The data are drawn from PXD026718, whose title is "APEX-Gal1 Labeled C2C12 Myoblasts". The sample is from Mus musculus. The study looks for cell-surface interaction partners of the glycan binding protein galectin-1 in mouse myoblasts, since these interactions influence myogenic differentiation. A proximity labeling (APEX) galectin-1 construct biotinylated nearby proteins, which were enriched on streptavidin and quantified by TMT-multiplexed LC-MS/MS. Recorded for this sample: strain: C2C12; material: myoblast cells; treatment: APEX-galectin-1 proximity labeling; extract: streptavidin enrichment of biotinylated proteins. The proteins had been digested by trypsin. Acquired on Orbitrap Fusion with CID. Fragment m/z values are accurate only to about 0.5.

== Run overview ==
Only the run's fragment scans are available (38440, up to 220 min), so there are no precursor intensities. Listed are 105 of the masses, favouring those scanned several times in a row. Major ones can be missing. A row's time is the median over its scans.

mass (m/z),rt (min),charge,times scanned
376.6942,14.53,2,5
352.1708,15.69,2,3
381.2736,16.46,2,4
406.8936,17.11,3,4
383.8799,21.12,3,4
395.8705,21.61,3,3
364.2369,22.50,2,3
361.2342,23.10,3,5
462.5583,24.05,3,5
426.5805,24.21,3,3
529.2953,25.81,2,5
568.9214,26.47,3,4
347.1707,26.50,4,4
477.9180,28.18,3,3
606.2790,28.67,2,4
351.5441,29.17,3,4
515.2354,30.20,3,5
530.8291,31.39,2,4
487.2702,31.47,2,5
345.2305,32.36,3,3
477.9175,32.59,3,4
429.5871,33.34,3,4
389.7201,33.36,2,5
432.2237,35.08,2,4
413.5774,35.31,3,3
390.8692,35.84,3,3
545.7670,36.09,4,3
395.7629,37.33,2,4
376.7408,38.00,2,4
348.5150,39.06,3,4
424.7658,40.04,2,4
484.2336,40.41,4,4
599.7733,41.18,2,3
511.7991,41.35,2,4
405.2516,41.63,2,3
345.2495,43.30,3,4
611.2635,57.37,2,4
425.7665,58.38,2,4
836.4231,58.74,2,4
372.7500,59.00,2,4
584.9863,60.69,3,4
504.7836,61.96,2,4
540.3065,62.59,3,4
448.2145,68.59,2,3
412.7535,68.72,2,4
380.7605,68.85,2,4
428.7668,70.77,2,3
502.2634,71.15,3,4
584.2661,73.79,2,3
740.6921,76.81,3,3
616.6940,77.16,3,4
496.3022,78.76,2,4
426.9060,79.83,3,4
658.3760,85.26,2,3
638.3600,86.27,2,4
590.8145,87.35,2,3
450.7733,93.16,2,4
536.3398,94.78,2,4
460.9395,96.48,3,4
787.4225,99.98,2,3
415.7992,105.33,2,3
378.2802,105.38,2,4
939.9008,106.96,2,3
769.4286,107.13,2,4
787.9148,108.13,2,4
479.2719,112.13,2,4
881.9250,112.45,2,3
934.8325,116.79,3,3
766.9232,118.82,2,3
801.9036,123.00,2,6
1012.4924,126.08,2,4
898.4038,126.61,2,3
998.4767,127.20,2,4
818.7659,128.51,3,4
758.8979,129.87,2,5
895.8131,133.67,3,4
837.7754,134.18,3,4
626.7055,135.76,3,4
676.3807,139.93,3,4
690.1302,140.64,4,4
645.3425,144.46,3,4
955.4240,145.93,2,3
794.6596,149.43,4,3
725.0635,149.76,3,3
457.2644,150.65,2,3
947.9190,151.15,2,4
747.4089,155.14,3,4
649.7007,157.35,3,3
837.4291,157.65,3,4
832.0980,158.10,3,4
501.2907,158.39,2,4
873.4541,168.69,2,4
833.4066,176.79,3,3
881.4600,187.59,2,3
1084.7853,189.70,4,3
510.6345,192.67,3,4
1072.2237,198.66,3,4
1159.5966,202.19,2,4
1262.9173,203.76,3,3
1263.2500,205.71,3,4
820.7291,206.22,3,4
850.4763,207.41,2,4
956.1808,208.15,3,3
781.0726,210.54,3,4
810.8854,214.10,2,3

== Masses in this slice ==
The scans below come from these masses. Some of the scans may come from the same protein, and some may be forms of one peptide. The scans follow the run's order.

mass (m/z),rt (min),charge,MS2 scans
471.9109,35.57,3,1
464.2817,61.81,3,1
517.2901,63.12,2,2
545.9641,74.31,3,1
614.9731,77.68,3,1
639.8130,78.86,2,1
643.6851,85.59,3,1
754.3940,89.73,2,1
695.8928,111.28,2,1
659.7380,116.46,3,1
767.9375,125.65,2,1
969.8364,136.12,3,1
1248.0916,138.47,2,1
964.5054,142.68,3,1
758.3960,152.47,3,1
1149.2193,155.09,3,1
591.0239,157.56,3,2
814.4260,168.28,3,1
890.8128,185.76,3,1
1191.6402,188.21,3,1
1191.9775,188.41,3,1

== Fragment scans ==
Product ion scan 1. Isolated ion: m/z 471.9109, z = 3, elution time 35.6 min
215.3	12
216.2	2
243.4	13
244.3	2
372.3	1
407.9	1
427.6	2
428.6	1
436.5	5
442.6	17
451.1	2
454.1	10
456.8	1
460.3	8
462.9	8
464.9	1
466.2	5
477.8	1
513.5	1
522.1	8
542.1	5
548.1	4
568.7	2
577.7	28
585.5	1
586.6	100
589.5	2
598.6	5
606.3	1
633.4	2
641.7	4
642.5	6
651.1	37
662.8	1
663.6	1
Proposed peptides:
1. LEENNHK(+229.16)TEA (prob. 0.99)
Fragment annotation: a2 = 215.3, b2 = 243.4, b9^3 = 442.6, parent-18^3 = 466.2, y7^2 = 522.1, b7^2 = 548.1, y8-18^2 or y8-17^2 = 577.7, y8^2 = 586.6, b8^2 = 598.6, y9^2 = 651.1

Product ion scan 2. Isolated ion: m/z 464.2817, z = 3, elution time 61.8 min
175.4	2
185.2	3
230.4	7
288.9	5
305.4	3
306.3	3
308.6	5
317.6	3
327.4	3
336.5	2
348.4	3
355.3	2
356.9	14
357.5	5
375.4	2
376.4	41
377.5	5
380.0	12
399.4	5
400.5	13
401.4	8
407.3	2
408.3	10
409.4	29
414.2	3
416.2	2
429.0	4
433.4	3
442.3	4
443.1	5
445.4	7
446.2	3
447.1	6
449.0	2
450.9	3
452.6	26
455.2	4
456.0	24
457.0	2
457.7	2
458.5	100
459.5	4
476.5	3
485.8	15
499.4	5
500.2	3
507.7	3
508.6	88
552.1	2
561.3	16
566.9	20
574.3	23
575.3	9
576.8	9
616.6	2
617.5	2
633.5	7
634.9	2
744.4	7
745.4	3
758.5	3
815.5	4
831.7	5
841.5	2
Proposed peptides:
1. K(+229.16)TDPSGLSK(+229.16) (prob. 0.35)
2. (+229.16)-KTDPSGLSK(+229.16) (prob. 0.20)
Fragment annotation under the best match: b4^2 = 336.5, y1 = 376.4, y1 isotope = 377.5, b5^2 = 380.0, b6^2 = 408.3, y6^2 = 409.4, y2-18 = 445.4, b7-18^2 = 456.0, parent-18^3 = 458.5, b8^2 = 508.6, b3 = 574.3, b3 isotope = 575.3, y4 = 633.5, b5 = 758.5, b6 = 815.5

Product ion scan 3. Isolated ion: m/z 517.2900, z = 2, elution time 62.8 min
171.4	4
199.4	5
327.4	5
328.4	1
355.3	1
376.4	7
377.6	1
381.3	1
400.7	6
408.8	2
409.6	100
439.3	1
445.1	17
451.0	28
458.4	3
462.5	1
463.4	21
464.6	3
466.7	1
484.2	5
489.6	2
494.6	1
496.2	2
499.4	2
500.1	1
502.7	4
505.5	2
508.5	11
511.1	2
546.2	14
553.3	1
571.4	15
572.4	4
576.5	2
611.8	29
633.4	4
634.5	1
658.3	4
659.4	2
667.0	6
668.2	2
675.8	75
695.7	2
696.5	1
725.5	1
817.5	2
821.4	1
Proposed peptides:
1. TDPSGLSK(+229.16) (prob. 0.99)
Fragment annotation: y1 = 376.4, y1 isotope = 377.6, y6^2 = 409.6, b5 = 458.4, y2 = 463.4, y2 isotope = 464.6, parent-18^2 = 508.5, b6 = 571.4, b6 isotope = 572.4, y3 = 576.5, y4 = 633.4, y4 isotope = 634.5, b7 = 658.3, b7 isotope = 659.4

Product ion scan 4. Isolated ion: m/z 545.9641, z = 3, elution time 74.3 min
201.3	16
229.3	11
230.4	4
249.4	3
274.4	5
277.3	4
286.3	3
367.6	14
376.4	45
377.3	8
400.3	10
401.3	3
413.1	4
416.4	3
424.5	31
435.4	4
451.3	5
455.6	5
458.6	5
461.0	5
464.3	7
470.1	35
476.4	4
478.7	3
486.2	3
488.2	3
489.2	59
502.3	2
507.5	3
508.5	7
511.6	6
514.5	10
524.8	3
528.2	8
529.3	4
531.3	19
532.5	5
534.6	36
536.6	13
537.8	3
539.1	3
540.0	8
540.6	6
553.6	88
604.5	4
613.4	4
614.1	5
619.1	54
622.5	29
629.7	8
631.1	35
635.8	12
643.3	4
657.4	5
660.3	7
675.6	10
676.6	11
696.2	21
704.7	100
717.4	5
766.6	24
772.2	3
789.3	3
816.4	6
Proposed peptides:
1. DLGNMEENK(+229.16)K(+229.16) (prob. 0.99)
Fragment annotation: a2 = 201.3, b2 = 229.3, b3 = 286.3, y2^2 = 367.6, y1 = 376.4, y1 isotope = 377.3, b4 = 400.3, b4 isotope = 401.3, y3^2 = 424.5, y8^3 = 470.1, y4^2 = 489.2, b5 = 531.3, b5 isotope = 532.5, y5^2 = 553.6, y6^2 = 619.1, b9^2 = 631.1, b6 = 660.3, y8^2 = 704.7, b7 = 789.3

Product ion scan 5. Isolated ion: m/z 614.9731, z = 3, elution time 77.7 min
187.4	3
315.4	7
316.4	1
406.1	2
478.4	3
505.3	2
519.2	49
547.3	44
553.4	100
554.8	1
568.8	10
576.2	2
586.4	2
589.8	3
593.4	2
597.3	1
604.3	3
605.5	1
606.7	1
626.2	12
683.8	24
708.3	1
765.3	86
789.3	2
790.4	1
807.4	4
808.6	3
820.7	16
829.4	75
Proposed peptides:
1. SVQYDDVPEYK(+229.16)DR (prob. 0.99)
Fragment annotation: b2 = 187.4, b3 = 315.4, b4 = 478.4, y6^2 = 519.2, y11^3 = 553.4, y7^2 = 568.8, y12^3 = 586.4, b10-18^2 = 589.8, b5 = 593.4, y8^2 = 626.2, y9^2 = 683.8, y10^2 = 765.3, b7 = 807.4, y11^2 = 829.4

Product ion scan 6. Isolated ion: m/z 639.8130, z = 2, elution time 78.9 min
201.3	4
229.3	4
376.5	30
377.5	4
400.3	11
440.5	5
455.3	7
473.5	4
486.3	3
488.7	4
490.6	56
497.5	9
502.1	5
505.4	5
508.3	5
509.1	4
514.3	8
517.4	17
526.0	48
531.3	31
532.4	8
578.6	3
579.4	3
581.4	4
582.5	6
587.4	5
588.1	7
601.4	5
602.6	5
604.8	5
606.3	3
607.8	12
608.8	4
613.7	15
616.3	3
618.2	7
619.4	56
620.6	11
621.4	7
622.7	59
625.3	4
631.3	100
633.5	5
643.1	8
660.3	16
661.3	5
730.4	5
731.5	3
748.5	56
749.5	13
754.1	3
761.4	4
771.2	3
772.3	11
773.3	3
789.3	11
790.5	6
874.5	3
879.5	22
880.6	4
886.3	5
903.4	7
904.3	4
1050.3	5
Relative to scan 4, this peptide measures about 357.26 Da lighter. The peaks in common include scan 4's b2, b4, b5, b6, b7 and y1. Shifted by that mass, divided by the ion's charge: that scan's y8^2 to 526.0 (y7^2 here).
Proposed peptides:
1. DLGNMEENK(+229.16) (prob. 0.99)
Fragment annotation: b2 = 229.3, y1 = 376.5, y1 isotope = 377.5, b4 = 400.3, y6^2 = 497.5, b5-17 = 514.3, y7^2 = 526.0, b5 = 531.3, b5 isotope = 532.4, y3-18 = 601.4, y3 = 619.4, y3 isotope = 620.6, b6 = 660.3, b6 isotope = 661.3, y4-18 = 730.4, y4 = 748.5, y4 isotope = 749.5, b7-17 = 772.3, b7-17 isotope = 773.3, b7 = 789.3, y5 = 879.5, y5 isotope = 880.6, b8 = 903.4, b8 isotope = 904.3

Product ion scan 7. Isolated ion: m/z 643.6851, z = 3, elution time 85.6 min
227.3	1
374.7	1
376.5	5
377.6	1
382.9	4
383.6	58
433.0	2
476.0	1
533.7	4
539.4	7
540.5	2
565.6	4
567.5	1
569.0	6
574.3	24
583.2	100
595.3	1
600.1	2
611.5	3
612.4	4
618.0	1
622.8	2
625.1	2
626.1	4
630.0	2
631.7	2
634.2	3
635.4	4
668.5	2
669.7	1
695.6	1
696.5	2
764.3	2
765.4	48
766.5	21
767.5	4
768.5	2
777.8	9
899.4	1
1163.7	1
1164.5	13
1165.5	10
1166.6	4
Proposed peptides:
1. K(+229.16)SVQYDDVPEYK(+229.16) (prob. 0.80)
2. (+229.16)-KSVQYDDVPEYK(+229.16) (prob. 0.05)
Fragment annotation under the best match: y1 = 376.5, y1 isotope = 377.6, y4^2 = 383.6, y5^2 = 433.0, b7^2 = 533.7, y2 = 539.4, y2 isotope = 540.5, b8-18^2 or b8-17^2 = 574.3, b8^2 = 583.2, y3 = 668.5, y4 = 765.4, y4 isotope = 766.5, b8 = 1164.5, b8 isotope = 1165.5

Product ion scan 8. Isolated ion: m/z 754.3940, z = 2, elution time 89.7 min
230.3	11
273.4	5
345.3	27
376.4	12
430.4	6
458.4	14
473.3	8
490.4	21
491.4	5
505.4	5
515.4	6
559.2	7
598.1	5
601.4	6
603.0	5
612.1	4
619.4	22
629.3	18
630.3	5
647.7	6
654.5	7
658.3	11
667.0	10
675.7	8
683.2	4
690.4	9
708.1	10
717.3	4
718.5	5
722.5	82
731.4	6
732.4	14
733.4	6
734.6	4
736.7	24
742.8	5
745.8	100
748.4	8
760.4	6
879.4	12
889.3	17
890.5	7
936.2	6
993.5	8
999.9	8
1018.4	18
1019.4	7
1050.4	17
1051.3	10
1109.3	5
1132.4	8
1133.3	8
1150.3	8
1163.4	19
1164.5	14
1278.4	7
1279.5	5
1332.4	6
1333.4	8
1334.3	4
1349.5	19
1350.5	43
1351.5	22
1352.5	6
Against scan 6, this peptide measures about 229.16 Da heavier. The peaks in common include scan 6's y1, y3, y4 and y5. Shifted by that mass: that scan's b2 to 458.4, b4 to 629.3, b5 to 760.4, b6 to 889.3, b7 to 1018.4.
Proposed peptides:
1. (+229.16)-DLGNMEENK(+229.16) (prob. 0.99)
Fragment annotation: b1 = 345.3, y1 = 376.4, a2 = 430.4, b2 = 458.4, y2-17 = 473.3, y2 = 490.4, y2 isotope = 491.4, b3 = 515.4, y3 = 619.4, b4 = 629.3, b4 isotope = 630.3, y4-17 = 731.4, a5 = 732.4, parent-18^2 = 745.8, y4 = 748.4, b5 = 760.4, y5 = 879.4, b6 = 889.3, b6 isotope = 890.5, y6 = 993.5, b7 = 1018.4, b7 isotope = 1019.4, y7 = 1050.4, y7 isotope = 1051.3, b8 = 1132.4, y8 = 1163.4, y8 isotope = 1164.5

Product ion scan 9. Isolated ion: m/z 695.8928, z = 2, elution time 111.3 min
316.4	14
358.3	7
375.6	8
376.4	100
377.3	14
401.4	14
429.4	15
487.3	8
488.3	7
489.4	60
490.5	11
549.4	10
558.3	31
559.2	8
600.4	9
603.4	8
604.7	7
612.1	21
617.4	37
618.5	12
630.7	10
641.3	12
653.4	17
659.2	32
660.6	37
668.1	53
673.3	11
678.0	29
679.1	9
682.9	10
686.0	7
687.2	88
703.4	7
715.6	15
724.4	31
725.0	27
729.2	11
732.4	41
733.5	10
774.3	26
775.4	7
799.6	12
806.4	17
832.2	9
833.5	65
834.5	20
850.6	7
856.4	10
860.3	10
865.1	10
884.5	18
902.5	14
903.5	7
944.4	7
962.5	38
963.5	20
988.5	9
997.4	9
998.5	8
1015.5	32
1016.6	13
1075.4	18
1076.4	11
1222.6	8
Proposed peptides:
1. APFLETDQLK(+229.16) (prob. 0.99)
Fragment annotation: b3 = 316.4, y1-18 = 358.3, y1 = 376.4, y1 isotope = 377.3, a4 = 401.4, b4 = 429.4, y2 = 489.4, y2 isotope = 490.5, b5 = 558.3, b5 isotope = 559.2, y3-17 = 600.4, y8^2 = 612.1, y3 = 617.4, y3 isotope = 618.5, b6-18 = 641.3, b6 = 659.2, y9^2 = 660.6, parent-18^2 = 687.2, y4 = 732.4, y4 isotope = 733.5, b7 = 774.3, b7 isotope = 775.4, y5 = 833.5, y5 isotope = 834.5, b8-18 = 884.5, b8 = 902.5, b8 isotope = 903.5, y6-18 = 944.4, y6 = 962.5, y6 isotope = 963.5, b9-18 = 997.4, b9 = 1015.5, b9 isotope = 1016.6, y7 = 1075.4, y7 isotope = 1076.4, y8 = 1222.6

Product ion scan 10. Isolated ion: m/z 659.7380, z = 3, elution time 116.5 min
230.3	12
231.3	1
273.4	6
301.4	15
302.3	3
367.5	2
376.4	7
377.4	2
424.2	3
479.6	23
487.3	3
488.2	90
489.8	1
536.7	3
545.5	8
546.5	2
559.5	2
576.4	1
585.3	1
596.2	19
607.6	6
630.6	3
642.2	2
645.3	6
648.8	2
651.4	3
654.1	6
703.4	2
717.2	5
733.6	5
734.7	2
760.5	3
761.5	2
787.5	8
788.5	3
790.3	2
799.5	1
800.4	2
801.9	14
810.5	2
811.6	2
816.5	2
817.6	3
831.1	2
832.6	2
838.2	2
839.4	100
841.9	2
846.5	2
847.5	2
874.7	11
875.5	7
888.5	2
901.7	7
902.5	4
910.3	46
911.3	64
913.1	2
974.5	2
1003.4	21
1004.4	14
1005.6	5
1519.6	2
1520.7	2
Proposed peptides:
1. (+229.16)-APFLETDQLK(+229.16)K(+229.16) (prob. 0.99)
Fragment annotation: b1 = 301.4, y2^2 = 367.5, y1 = 376.4, y1 isotope = 377.4, y3^2 = 424.2, y4^2 = 488.2, y5-18^2 = 536.7, y6^2 = 596.2, a4 = 630.6, y7-18^2 = 651.4, parent-18^3 = 654.1, y8^2 = 717.2, y2 = 733.6, y2 isotope = 734.7, b5 = 787.5, b5 isotope = 788.5, b10^2 = 801.9, y10^2 = 839.4, y3 = 846.5, b7 = 1003.4, b7 isotope = 1004.4

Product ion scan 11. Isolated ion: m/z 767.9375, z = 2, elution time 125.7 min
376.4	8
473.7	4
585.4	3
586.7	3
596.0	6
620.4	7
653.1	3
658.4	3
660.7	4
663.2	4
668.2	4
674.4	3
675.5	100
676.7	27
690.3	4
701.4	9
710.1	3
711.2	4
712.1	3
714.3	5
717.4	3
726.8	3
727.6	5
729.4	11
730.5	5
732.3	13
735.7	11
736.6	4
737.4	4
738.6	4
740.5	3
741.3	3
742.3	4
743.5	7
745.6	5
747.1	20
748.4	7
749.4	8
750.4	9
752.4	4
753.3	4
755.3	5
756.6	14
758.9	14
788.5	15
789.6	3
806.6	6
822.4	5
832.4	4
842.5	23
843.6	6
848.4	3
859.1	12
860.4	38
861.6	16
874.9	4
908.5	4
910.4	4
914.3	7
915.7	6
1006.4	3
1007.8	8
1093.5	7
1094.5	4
Proposed peptides:
1. VTAGISFAIPSDK(+229.16) (prob. 0.99)
Fragment annotation: y4 = 675.5, y4 isotope = 676.7, b8-18 = 729.4, b8-18 isotope = 730.5, b8 = 747.1, parent-18^2 = 758.9, y5 = 788.5, y5 isotope = 789.6, b9-18 or y6-17 = 842.5, b9 = 860.4, y7 = 1006.4

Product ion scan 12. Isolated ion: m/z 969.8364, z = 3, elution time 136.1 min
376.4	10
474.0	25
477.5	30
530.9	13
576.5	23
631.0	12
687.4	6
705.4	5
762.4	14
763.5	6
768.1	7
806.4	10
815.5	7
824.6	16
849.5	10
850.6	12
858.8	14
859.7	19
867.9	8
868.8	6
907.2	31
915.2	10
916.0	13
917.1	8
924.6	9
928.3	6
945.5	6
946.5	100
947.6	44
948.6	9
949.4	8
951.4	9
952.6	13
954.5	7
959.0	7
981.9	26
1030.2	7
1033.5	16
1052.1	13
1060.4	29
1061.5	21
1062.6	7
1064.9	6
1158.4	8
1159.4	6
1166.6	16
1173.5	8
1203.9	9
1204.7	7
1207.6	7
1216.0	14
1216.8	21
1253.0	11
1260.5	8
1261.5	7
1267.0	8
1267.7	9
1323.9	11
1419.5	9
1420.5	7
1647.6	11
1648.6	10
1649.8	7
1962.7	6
Proposed peptides:
1. NM(+15.99)AASTTITVHYLDLSLNPSGEVTK(+229.16) (prob. 0.99)
Fragment annotation: y1 = 376.4, y7^2 or b5-17 = 474.0, y2 = 477.5, y8^2 = 530.9, y3 = 576.5, y10^2 = 631.0, y4 = 705.4, y5 = 762.4, y5 isotope = 763.5, b14^2 = 768.1, b8 = 806.4, b15-18^2 = 815.5, b15^2 = 824.6, y6 = 849.5, b16-18^2 = 858.8, b16^2 = 867.9, b9 = 907.2, b17^2 = 924.6, y7 = 946.5, y7 isotope = 947.6, y15^2 = 951.4, b18^2 = 981.9, b19^2 = 1030.2, y8 = 1060.4, y8 isotope = 1061.5, y19^2 or b22-17^2 = 1158.4, b22^2 = 1166.6, y9 = 1173.5, b23^2 = 1216.0, y21^2 = 1253.0, y10 = 1260.5, y10 isotope = 1261.5, b24^2 = 1267.0, y23^2 = 1323.9, b13 = 1419.5, b13 isotope = 1420.5, b15 = 1647.6, b15 isotope = 1648.6

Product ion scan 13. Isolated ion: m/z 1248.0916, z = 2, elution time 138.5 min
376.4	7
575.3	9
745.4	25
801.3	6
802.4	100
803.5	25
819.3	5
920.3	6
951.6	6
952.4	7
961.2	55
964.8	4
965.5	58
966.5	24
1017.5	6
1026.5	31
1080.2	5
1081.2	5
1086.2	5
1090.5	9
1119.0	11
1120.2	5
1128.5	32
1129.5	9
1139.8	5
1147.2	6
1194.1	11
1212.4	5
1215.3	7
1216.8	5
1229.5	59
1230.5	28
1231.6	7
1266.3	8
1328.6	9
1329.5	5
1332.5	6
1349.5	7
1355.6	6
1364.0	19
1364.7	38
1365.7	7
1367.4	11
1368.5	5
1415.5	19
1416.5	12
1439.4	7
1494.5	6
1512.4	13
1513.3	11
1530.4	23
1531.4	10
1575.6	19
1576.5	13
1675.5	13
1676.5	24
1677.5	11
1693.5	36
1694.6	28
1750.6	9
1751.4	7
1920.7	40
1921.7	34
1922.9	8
Proposed peptides:
1. SDIQMPFTC(+57.02)SVTYYGPSGQK(+229.16) (prob. 0.99)
Fragment annotation: b5 = 575.3, y5 = 745.4, b7-18 = 801.3, y6 = 802.4, y6 isotope = 803.5, b7 = 819.3, b8 = 920.3, y15^2 = 961.2, y7 = 965.5, y7 isotope = 966.5, y16-18^2 = 1017.5, y16^2 = 1026.5, b9 = 1080.2, y17^2 = 1090.5, y8 = 1128.5, y8 isotope = 1129.5, y9-17 = 1212.4, y9 = 1229.5, y9 isotope = 1230.5, b11 = 1266.3, y10 = 1328.6, y10 isotope = 1329.5, b12-18 = 1349.5, b12 = 1367.4, b12 isotope = 1368.5, y11 = 1415.5, y11 isotope = 1416.5, b13-18 = 1512.4, b13-18 isotope = 1513.3, b13 = 1530.4, b13 isotope = 1531.4, y12 = 1575.6, y12 isotope = 1576.5, b14-18 = 1675.5, y13 or b14-17 = 1676.5, b14 = 1693.5, b14 isotope = 1694.6, b15 = 1750.6, b15 isotope = 1751.4, y15 = 1920.7, y15 isotope = 1921.7

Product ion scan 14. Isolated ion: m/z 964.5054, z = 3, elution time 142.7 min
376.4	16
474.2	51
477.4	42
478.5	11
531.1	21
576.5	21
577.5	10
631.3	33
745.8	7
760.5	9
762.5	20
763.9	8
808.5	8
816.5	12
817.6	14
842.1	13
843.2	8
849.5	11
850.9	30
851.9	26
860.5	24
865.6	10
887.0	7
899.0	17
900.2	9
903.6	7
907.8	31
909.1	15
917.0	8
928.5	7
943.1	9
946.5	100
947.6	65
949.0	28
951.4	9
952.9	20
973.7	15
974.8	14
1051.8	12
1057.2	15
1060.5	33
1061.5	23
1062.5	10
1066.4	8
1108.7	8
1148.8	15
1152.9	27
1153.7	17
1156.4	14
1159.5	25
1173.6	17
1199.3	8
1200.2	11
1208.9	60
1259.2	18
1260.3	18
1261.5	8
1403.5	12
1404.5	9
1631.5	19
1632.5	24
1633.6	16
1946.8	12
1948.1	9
Relative to scan 12, the neutral mass is about 15.99 Da lighter. Shared peaks include that scan's y3, y5, y6, y7, y8, y9, y10^2 and y15^2. Moved by the same mass, divided by the ion's charge: that scan's b13 to 1403.5, b15^2 to 816.5, b17^2 to 917.0, b18^2 to 973.7.
Proposed peptides:
1. NMAASTTITVHYLDLSLNPSGEVTK(+229.16) (prob. 0.99)
Fragment annotation: y1 = 376.4, y7^2 = 474.2, y2 = 477.4, y2 isotope = 478.5, y3 = 576.5, y3 isotope = 577.5, y10^2 = 631.3, y5 = 762.5, b15^2 = 816.5, y6 = 849.5, b16-18^2 = 850.9, b17-18^2 or b17-17^2 = 907.8, b17^2 = 917.0, y7-18 = 928.5, y7 = 946.5, y7 isotope = 947.6, y15^2 = 951.4, b18^2 = 973.7, y17^2 = 1051.8, y8 = 1060.5, y8 isotope = 1061.5, y9 = 1173.6, b23-18^2 = 1199.3, y20^2 = 1208.9, b13 = 1403.5, b13 isotope = 1404.5

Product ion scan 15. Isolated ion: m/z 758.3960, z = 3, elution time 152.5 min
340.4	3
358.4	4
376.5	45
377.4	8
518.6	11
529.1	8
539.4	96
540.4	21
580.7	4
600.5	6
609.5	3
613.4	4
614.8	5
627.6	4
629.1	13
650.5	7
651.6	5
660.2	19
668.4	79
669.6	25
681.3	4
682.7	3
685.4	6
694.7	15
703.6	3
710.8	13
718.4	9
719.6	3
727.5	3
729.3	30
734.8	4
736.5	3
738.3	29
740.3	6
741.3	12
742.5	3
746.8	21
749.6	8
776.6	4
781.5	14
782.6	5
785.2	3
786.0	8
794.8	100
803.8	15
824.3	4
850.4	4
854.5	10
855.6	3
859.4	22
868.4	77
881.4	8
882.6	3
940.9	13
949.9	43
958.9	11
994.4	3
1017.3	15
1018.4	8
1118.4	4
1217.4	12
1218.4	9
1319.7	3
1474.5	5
Proposed peptides:
1. EIDPGTQLYTVTSSLEYK(+229.16) (prob. 0.99)
Fragment annotation: y1 = 376.5, y1 isotope = 377.4, y2 = 539.4, y2 isotope = 540.4, b11-18^2 = 600.5, b11^2 = 609.5, b6 = 613.4, y9^2 = 629.1, b12^2 = 660.2, y3 = 668.4, b13^2 = 703.6, y10^2 = 710.8, b7 = 741.3, b7 isotope = 742.5, b14^2 = 746.8, y4 = 781.5, y4 isotope = 782.6, b15-18^2 = 794.8, b15^2 = 803.8, y5-18 = 850.4, b8 = 854.5, b8 isotope = 855.6, b16-18^2 or b16-17^2 = 859.4, y5 = 868.4, y13^2 = 881.4, b17^2 = 949.9, y15^2 = 958.9, b9 = 1017.3, b9 isotope = 1018.4, b10 = 1118.4, b11 = 1217.4, b11 isotope = 1218.4

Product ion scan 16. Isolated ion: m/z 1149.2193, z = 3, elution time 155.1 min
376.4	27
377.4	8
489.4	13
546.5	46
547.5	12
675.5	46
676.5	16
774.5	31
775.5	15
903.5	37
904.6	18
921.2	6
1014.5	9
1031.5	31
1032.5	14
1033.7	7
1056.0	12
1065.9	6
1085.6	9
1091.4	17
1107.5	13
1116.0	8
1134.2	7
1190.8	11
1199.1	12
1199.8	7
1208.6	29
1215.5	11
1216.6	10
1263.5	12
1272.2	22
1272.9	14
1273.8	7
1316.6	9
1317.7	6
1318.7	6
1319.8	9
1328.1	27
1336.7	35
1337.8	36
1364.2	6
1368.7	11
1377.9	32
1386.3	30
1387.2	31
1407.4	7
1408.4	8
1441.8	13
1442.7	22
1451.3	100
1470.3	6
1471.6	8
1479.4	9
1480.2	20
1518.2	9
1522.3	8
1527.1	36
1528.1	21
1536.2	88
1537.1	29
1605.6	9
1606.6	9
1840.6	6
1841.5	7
Proposed peptides:
1. SSPSFSSLHYQDAGNYVC(+57.02)ETALQEVEGLK(+229.16) (prob. 0.99)
Fragment annotation: y1 = 376.4, y1 isotope = 377.4, y2 = 489.4, y3 = 546.5, y4 = 675.5, y4 isotope = 676.5, y5 = 774.5, y5 isotope = 775.5, y6 = 903.5, y6 isotope = 904.6, b17^2 = 921.2, y7-17 = 1014.5, y7 = 1031.5, y7 isotope = 1032.5, y17^2 = 1056.0, b19^2 = 1065.9, y27^3 = 1091.4, b20^2 = 1116.0, b22-18^2 = 1199.1, y9 = 1215.5, y9 isotope = 1216.6, b23-18^2 or b23-17^2 = 1263.5, b23^2 = 1272.2, y10 = 1316.6, y10 isotope = 1317.7, b24-17^2 or b24-18^2 = 1328.1, b12 or b24^2 = 1336.7, b25^2 = 1386.3, b13 = 1407.4, b26-18^2 = 1441.8, b27-18^2 = 1470.3, b27^2 = 1479.4, b28^2 = 1536.2, y12 = 1605.6, y12 isotope = 1606.6

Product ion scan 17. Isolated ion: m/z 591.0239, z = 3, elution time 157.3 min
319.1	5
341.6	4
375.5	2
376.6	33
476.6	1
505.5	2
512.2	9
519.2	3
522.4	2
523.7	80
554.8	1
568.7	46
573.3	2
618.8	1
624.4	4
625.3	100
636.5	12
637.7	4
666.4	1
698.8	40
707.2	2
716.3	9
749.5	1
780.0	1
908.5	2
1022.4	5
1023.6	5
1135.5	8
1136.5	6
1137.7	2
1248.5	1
Proposed peptides:
1. VLQPVEGEVAILFK(+229.16) (prob. 0.99)
Fragment annotation: y3^2 = 319.1, b3 = 341.6, y4^2 = 375.5, y1 = 376.6, y2-18 = 505.5, b10^2 = 512.2, y2 = 523.7, b11^2 = 568.7, b12^2 = 625.3, y3 = 636.5, y3 isotope = 637.7, b13^2 = 698.8, y11^2 = 716.3

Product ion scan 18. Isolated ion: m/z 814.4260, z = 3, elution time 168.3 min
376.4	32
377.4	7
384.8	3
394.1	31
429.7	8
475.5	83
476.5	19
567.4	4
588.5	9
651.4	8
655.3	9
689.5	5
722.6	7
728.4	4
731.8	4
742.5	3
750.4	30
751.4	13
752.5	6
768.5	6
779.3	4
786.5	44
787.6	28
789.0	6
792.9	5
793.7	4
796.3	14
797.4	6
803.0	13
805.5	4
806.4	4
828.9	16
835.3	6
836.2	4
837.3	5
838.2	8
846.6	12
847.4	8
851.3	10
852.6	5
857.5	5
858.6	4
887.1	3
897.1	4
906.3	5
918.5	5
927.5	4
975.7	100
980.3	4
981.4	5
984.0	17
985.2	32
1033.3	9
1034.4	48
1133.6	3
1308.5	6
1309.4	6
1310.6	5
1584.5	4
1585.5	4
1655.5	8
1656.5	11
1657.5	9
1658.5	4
Proposed peptides:
1. FVC(+57.02)MLVTEDNVFEAPTLVK(+229.16) (prob. 0.99)
Fragment annotation: y1 = 376.4, y1 isotope = 377.4, y5^2 = 394.1, y2 = 475.5, y2 isotope = 476.5, y8^2 = 567.4, y3 = 588.5, b5 = 651.4, b11^2 = 655.3, y4 = 689.5, b12^2 = 728.4, b6 = 750.4, b6 isotope = 751.4, y5-18 = 768.5, y5 = 786.5, y5 isotope = 787.6, b13^2 = 792.9, y12^2 = 796.3, y13^2 = 846.6, b7 = 851.3, y6 = 857.5, y6 isotope = 858.6, y14-18^2 = 887.1, b16-18^2 = 918.5, b16^2 = 927.5, b8 = 980.3, b17^2 = 984.0, b18^2 = 1033.3, y8 = 1133.6, b11 = 1308.5

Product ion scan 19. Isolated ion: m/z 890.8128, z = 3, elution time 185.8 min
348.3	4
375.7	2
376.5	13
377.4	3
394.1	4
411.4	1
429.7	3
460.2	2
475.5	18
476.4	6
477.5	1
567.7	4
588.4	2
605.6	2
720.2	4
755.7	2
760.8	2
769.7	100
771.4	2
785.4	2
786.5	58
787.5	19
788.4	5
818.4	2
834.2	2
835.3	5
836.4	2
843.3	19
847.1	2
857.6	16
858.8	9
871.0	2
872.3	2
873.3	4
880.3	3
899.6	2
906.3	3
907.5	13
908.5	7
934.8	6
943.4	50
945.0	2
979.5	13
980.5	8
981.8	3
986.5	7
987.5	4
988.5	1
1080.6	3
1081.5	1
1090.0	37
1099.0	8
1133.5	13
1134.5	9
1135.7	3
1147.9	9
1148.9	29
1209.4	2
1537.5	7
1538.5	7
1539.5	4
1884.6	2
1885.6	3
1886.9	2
Compared with scan 18, the neutral mass is about 229.16 Da heavier. Recurring here: that scan's y1, y2, y3, y5, y5^2, y6, y8 and y8^2. Shifted by that mass, divided by the ion's charge: scan 18's b5 to 880.3, b6 to 979.5, b7 to 1080.6, b11 to 1537.5, b11^2 to 769.7.
Proposed peptides:
1. (+229.16)-FVC(+57.02)MLVTEDNVFEAPTLVK(+229.16) (prob. 0.99)
Fragment annotation: y1 = 376.5, y5^2 = 394.1, y2 = 475.5, y8^2 = 567.7, y3 = 588.4, b11^2 = 769.7, y5 = 786.5, y5 isotope = 787.5, b12^2 = 843.3, y6 = 857.6, b5 = 880.3, b13^2 = 907.5, b14^2 = 943.4, b6 = 979.5, b6 isotope = 980.5, y7 = 986.5, y7 isotope = 987.5, b7 = 1080.6, b7 isotope = 1081.5, y8 = 1133.5, y8 isotope = 1134.5, y18^2 or b18^2 = 1147.9, b11 = 1537.5, b11 isotope = 1538.5, y15-17 = 1886.9

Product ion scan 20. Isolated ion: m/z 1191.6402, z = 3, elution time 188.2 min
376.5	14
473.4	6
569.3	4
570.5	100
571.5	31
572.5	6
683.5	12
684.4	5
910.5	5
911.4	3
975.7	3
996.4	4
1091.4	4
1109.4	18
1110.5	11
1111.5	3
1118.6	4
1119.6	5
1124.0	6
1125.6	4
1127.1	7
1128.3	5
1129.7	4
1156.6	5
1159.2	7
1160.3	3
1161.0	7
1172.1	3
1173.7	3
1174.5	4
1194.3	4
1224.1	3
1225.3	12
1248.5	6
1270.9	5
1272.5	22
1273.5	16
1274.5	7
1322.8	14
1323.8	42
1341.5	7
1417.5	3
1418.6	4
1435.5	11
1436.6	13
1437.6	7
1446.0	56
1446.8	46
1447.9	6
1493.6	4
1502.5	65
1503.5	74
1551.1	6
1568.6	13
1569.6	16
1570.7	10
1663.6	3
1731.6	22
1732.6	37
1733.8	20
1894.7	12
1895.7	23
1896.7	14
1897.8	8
Proposed peptides:
1. (+229.16)-TIYSEQEIFDIYYPTEQVTIQVLPPK(+229.16) (prob. 0.90)
Fragment annotation: y1 = 376.5, y3 = 570.5, y3 isotope = 571.5, y4 = 683.5, y4 isotope = 684.4, y6 = 910.5, y6 isotope = 911.4, b14^2 = 996.4, b18^2 = 1225.3, b22-18^2 = 1436.6, b22^2 = 1446.0, b23^2 = 1502.5, b11 = 1568.6, b11 isotope = 1569.6, b12 = 1731.6, b13 = 1894.7

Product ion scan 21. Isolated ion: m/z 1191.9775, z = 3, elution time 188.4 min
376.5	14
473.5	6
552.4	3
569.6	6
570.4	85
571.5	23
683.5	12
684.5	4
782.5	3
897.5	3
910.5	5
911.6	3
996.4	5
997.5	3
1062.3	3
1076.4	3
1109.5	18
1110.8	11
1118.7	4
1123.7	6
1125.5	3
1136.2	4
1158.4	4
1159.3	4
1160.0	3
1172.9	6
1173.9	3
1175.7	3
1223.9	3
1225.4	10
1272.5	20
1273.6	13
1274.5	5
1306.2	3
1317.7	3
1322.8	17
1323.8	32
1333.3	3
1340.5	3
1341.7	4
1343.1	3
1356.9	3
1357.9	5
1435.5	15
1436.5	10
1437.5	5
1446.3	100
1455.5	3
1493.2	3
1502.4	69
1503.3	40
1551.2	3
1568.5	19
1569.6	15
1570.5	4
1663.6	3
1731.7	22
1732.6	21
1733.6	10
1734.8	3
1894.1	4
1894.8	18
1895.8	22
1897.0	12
Proposed peptides:
1. (+229.16)-TIYSEQEIFDIYYPTEQVTIQVLPPK(+229.16) at M+1 (prob. 0.85)
Fragment annotation: y1 = 376.5, y2 = 473.5, y3-18 = 552.4, y3 = 570.4, y3 isotope = 571.5, y4 = 683.5, y4 isotope = 684.5, y5 = 782.5, y6 = 910.5, y6 isotope = 911.6, b14^2 = 996.4, y9 = 1223.9, b18^2 = 1225.4, b9-18 or b20-18^2 = 1322.8, b9 = 1340.5, b23-18^2 = 1493.2, b23^2 = 1502.4, b11 = 1568.5, b11 isotope = 1569.6, b12 = 1731.7, b12 isotope = 1732.6, b13 = 1894.8, b13 isotope = 1895.8

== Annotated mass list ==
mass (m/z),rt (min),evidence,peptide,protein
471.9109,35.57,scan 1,LEENNHK(+229.16)TEA,Alcam
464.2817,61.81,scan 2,K(+229.16)TDPSGLSK(+229.16) (only a guess),"Alcam, if the peptide is right"
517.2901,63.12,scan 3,TDPSGLSK(+229.16),Alcam
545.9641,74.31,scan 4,DLGNMEENK(+229.16)K(+229.16),Alcam
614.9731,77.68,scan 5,SVQYDDVPEYK(+229.16)DR,Alcam
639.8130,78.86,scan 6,DLGNMEENK(+229.16),Alcam
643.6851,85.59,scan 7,K(+229.16)SVQYDDVPEYK(+229.16) (site uncertain),Alcam
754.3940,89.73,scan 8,(+229.16)-DLGNMEENK(+229.16),Alcam
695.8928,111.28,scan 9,APFLETDQLK(+229.16),Alcam
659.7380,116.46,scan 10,(+229.16)-APFLETDQLK(+229.16)K(+229.16),Alcam
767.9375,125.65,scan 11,VTAGISFAIPSDK(+229.16),Htra1
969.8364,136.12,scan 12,NM(+15.99)AASTTITVHYLDLSLNPSGEVTK(+229.16),Alcam
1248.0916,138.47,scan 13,SDIQMPFTC(+57.02)SVTYYGPSGQK(+229.16),Alcam
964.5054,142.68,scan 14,NMAASTTITVHYLDLSLNPSGEVTK(+229.16),Alcam
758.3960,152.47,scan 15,EIDPGTQLYTVTSSLEYK(+229.16),Alcam
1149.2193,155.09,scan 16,SSPSFSSLHYQDAGNYVC(+57.02)ETALQEVEGLK(+229.16),Alcam
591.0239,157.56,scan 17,VLQPVEGEVAILFK(+229.16),Alcam
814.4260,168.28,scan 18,FVC(+57.02)MLVTEDNVFEAPTLVK(+229.16),Alcam
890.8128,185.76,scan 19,(+229.16)-FVC(+57.02)MLVTEDNVFEAPTLVK(+229.16),Alcam
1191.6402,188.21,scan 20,(+229.16)-TIYSEQEIFDIYYPTEQVTIQVLPPK(+229.16),Alcam
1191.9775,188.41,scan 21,(+229.16)-TIYSEQEIFDIYYPTEQVTIQVLPPK(+229.16) at M+1,Alcam

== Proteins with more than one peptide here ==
- Scans 1, 3, 4, 5, 6, 7, 8, 9, 10, 12, 13, 14, 15, 16, 17, 18, 19, 20 and 21: 15 peptides of CD166 antigen (Alcam, Q61490). These scans cover residues 76-89, 111-129, 143-153, 176-189, 191-208, 212-257, 320-344, 375-403, 424-431 and 564-583 of its 583 residues. Scan 2 may belong here too.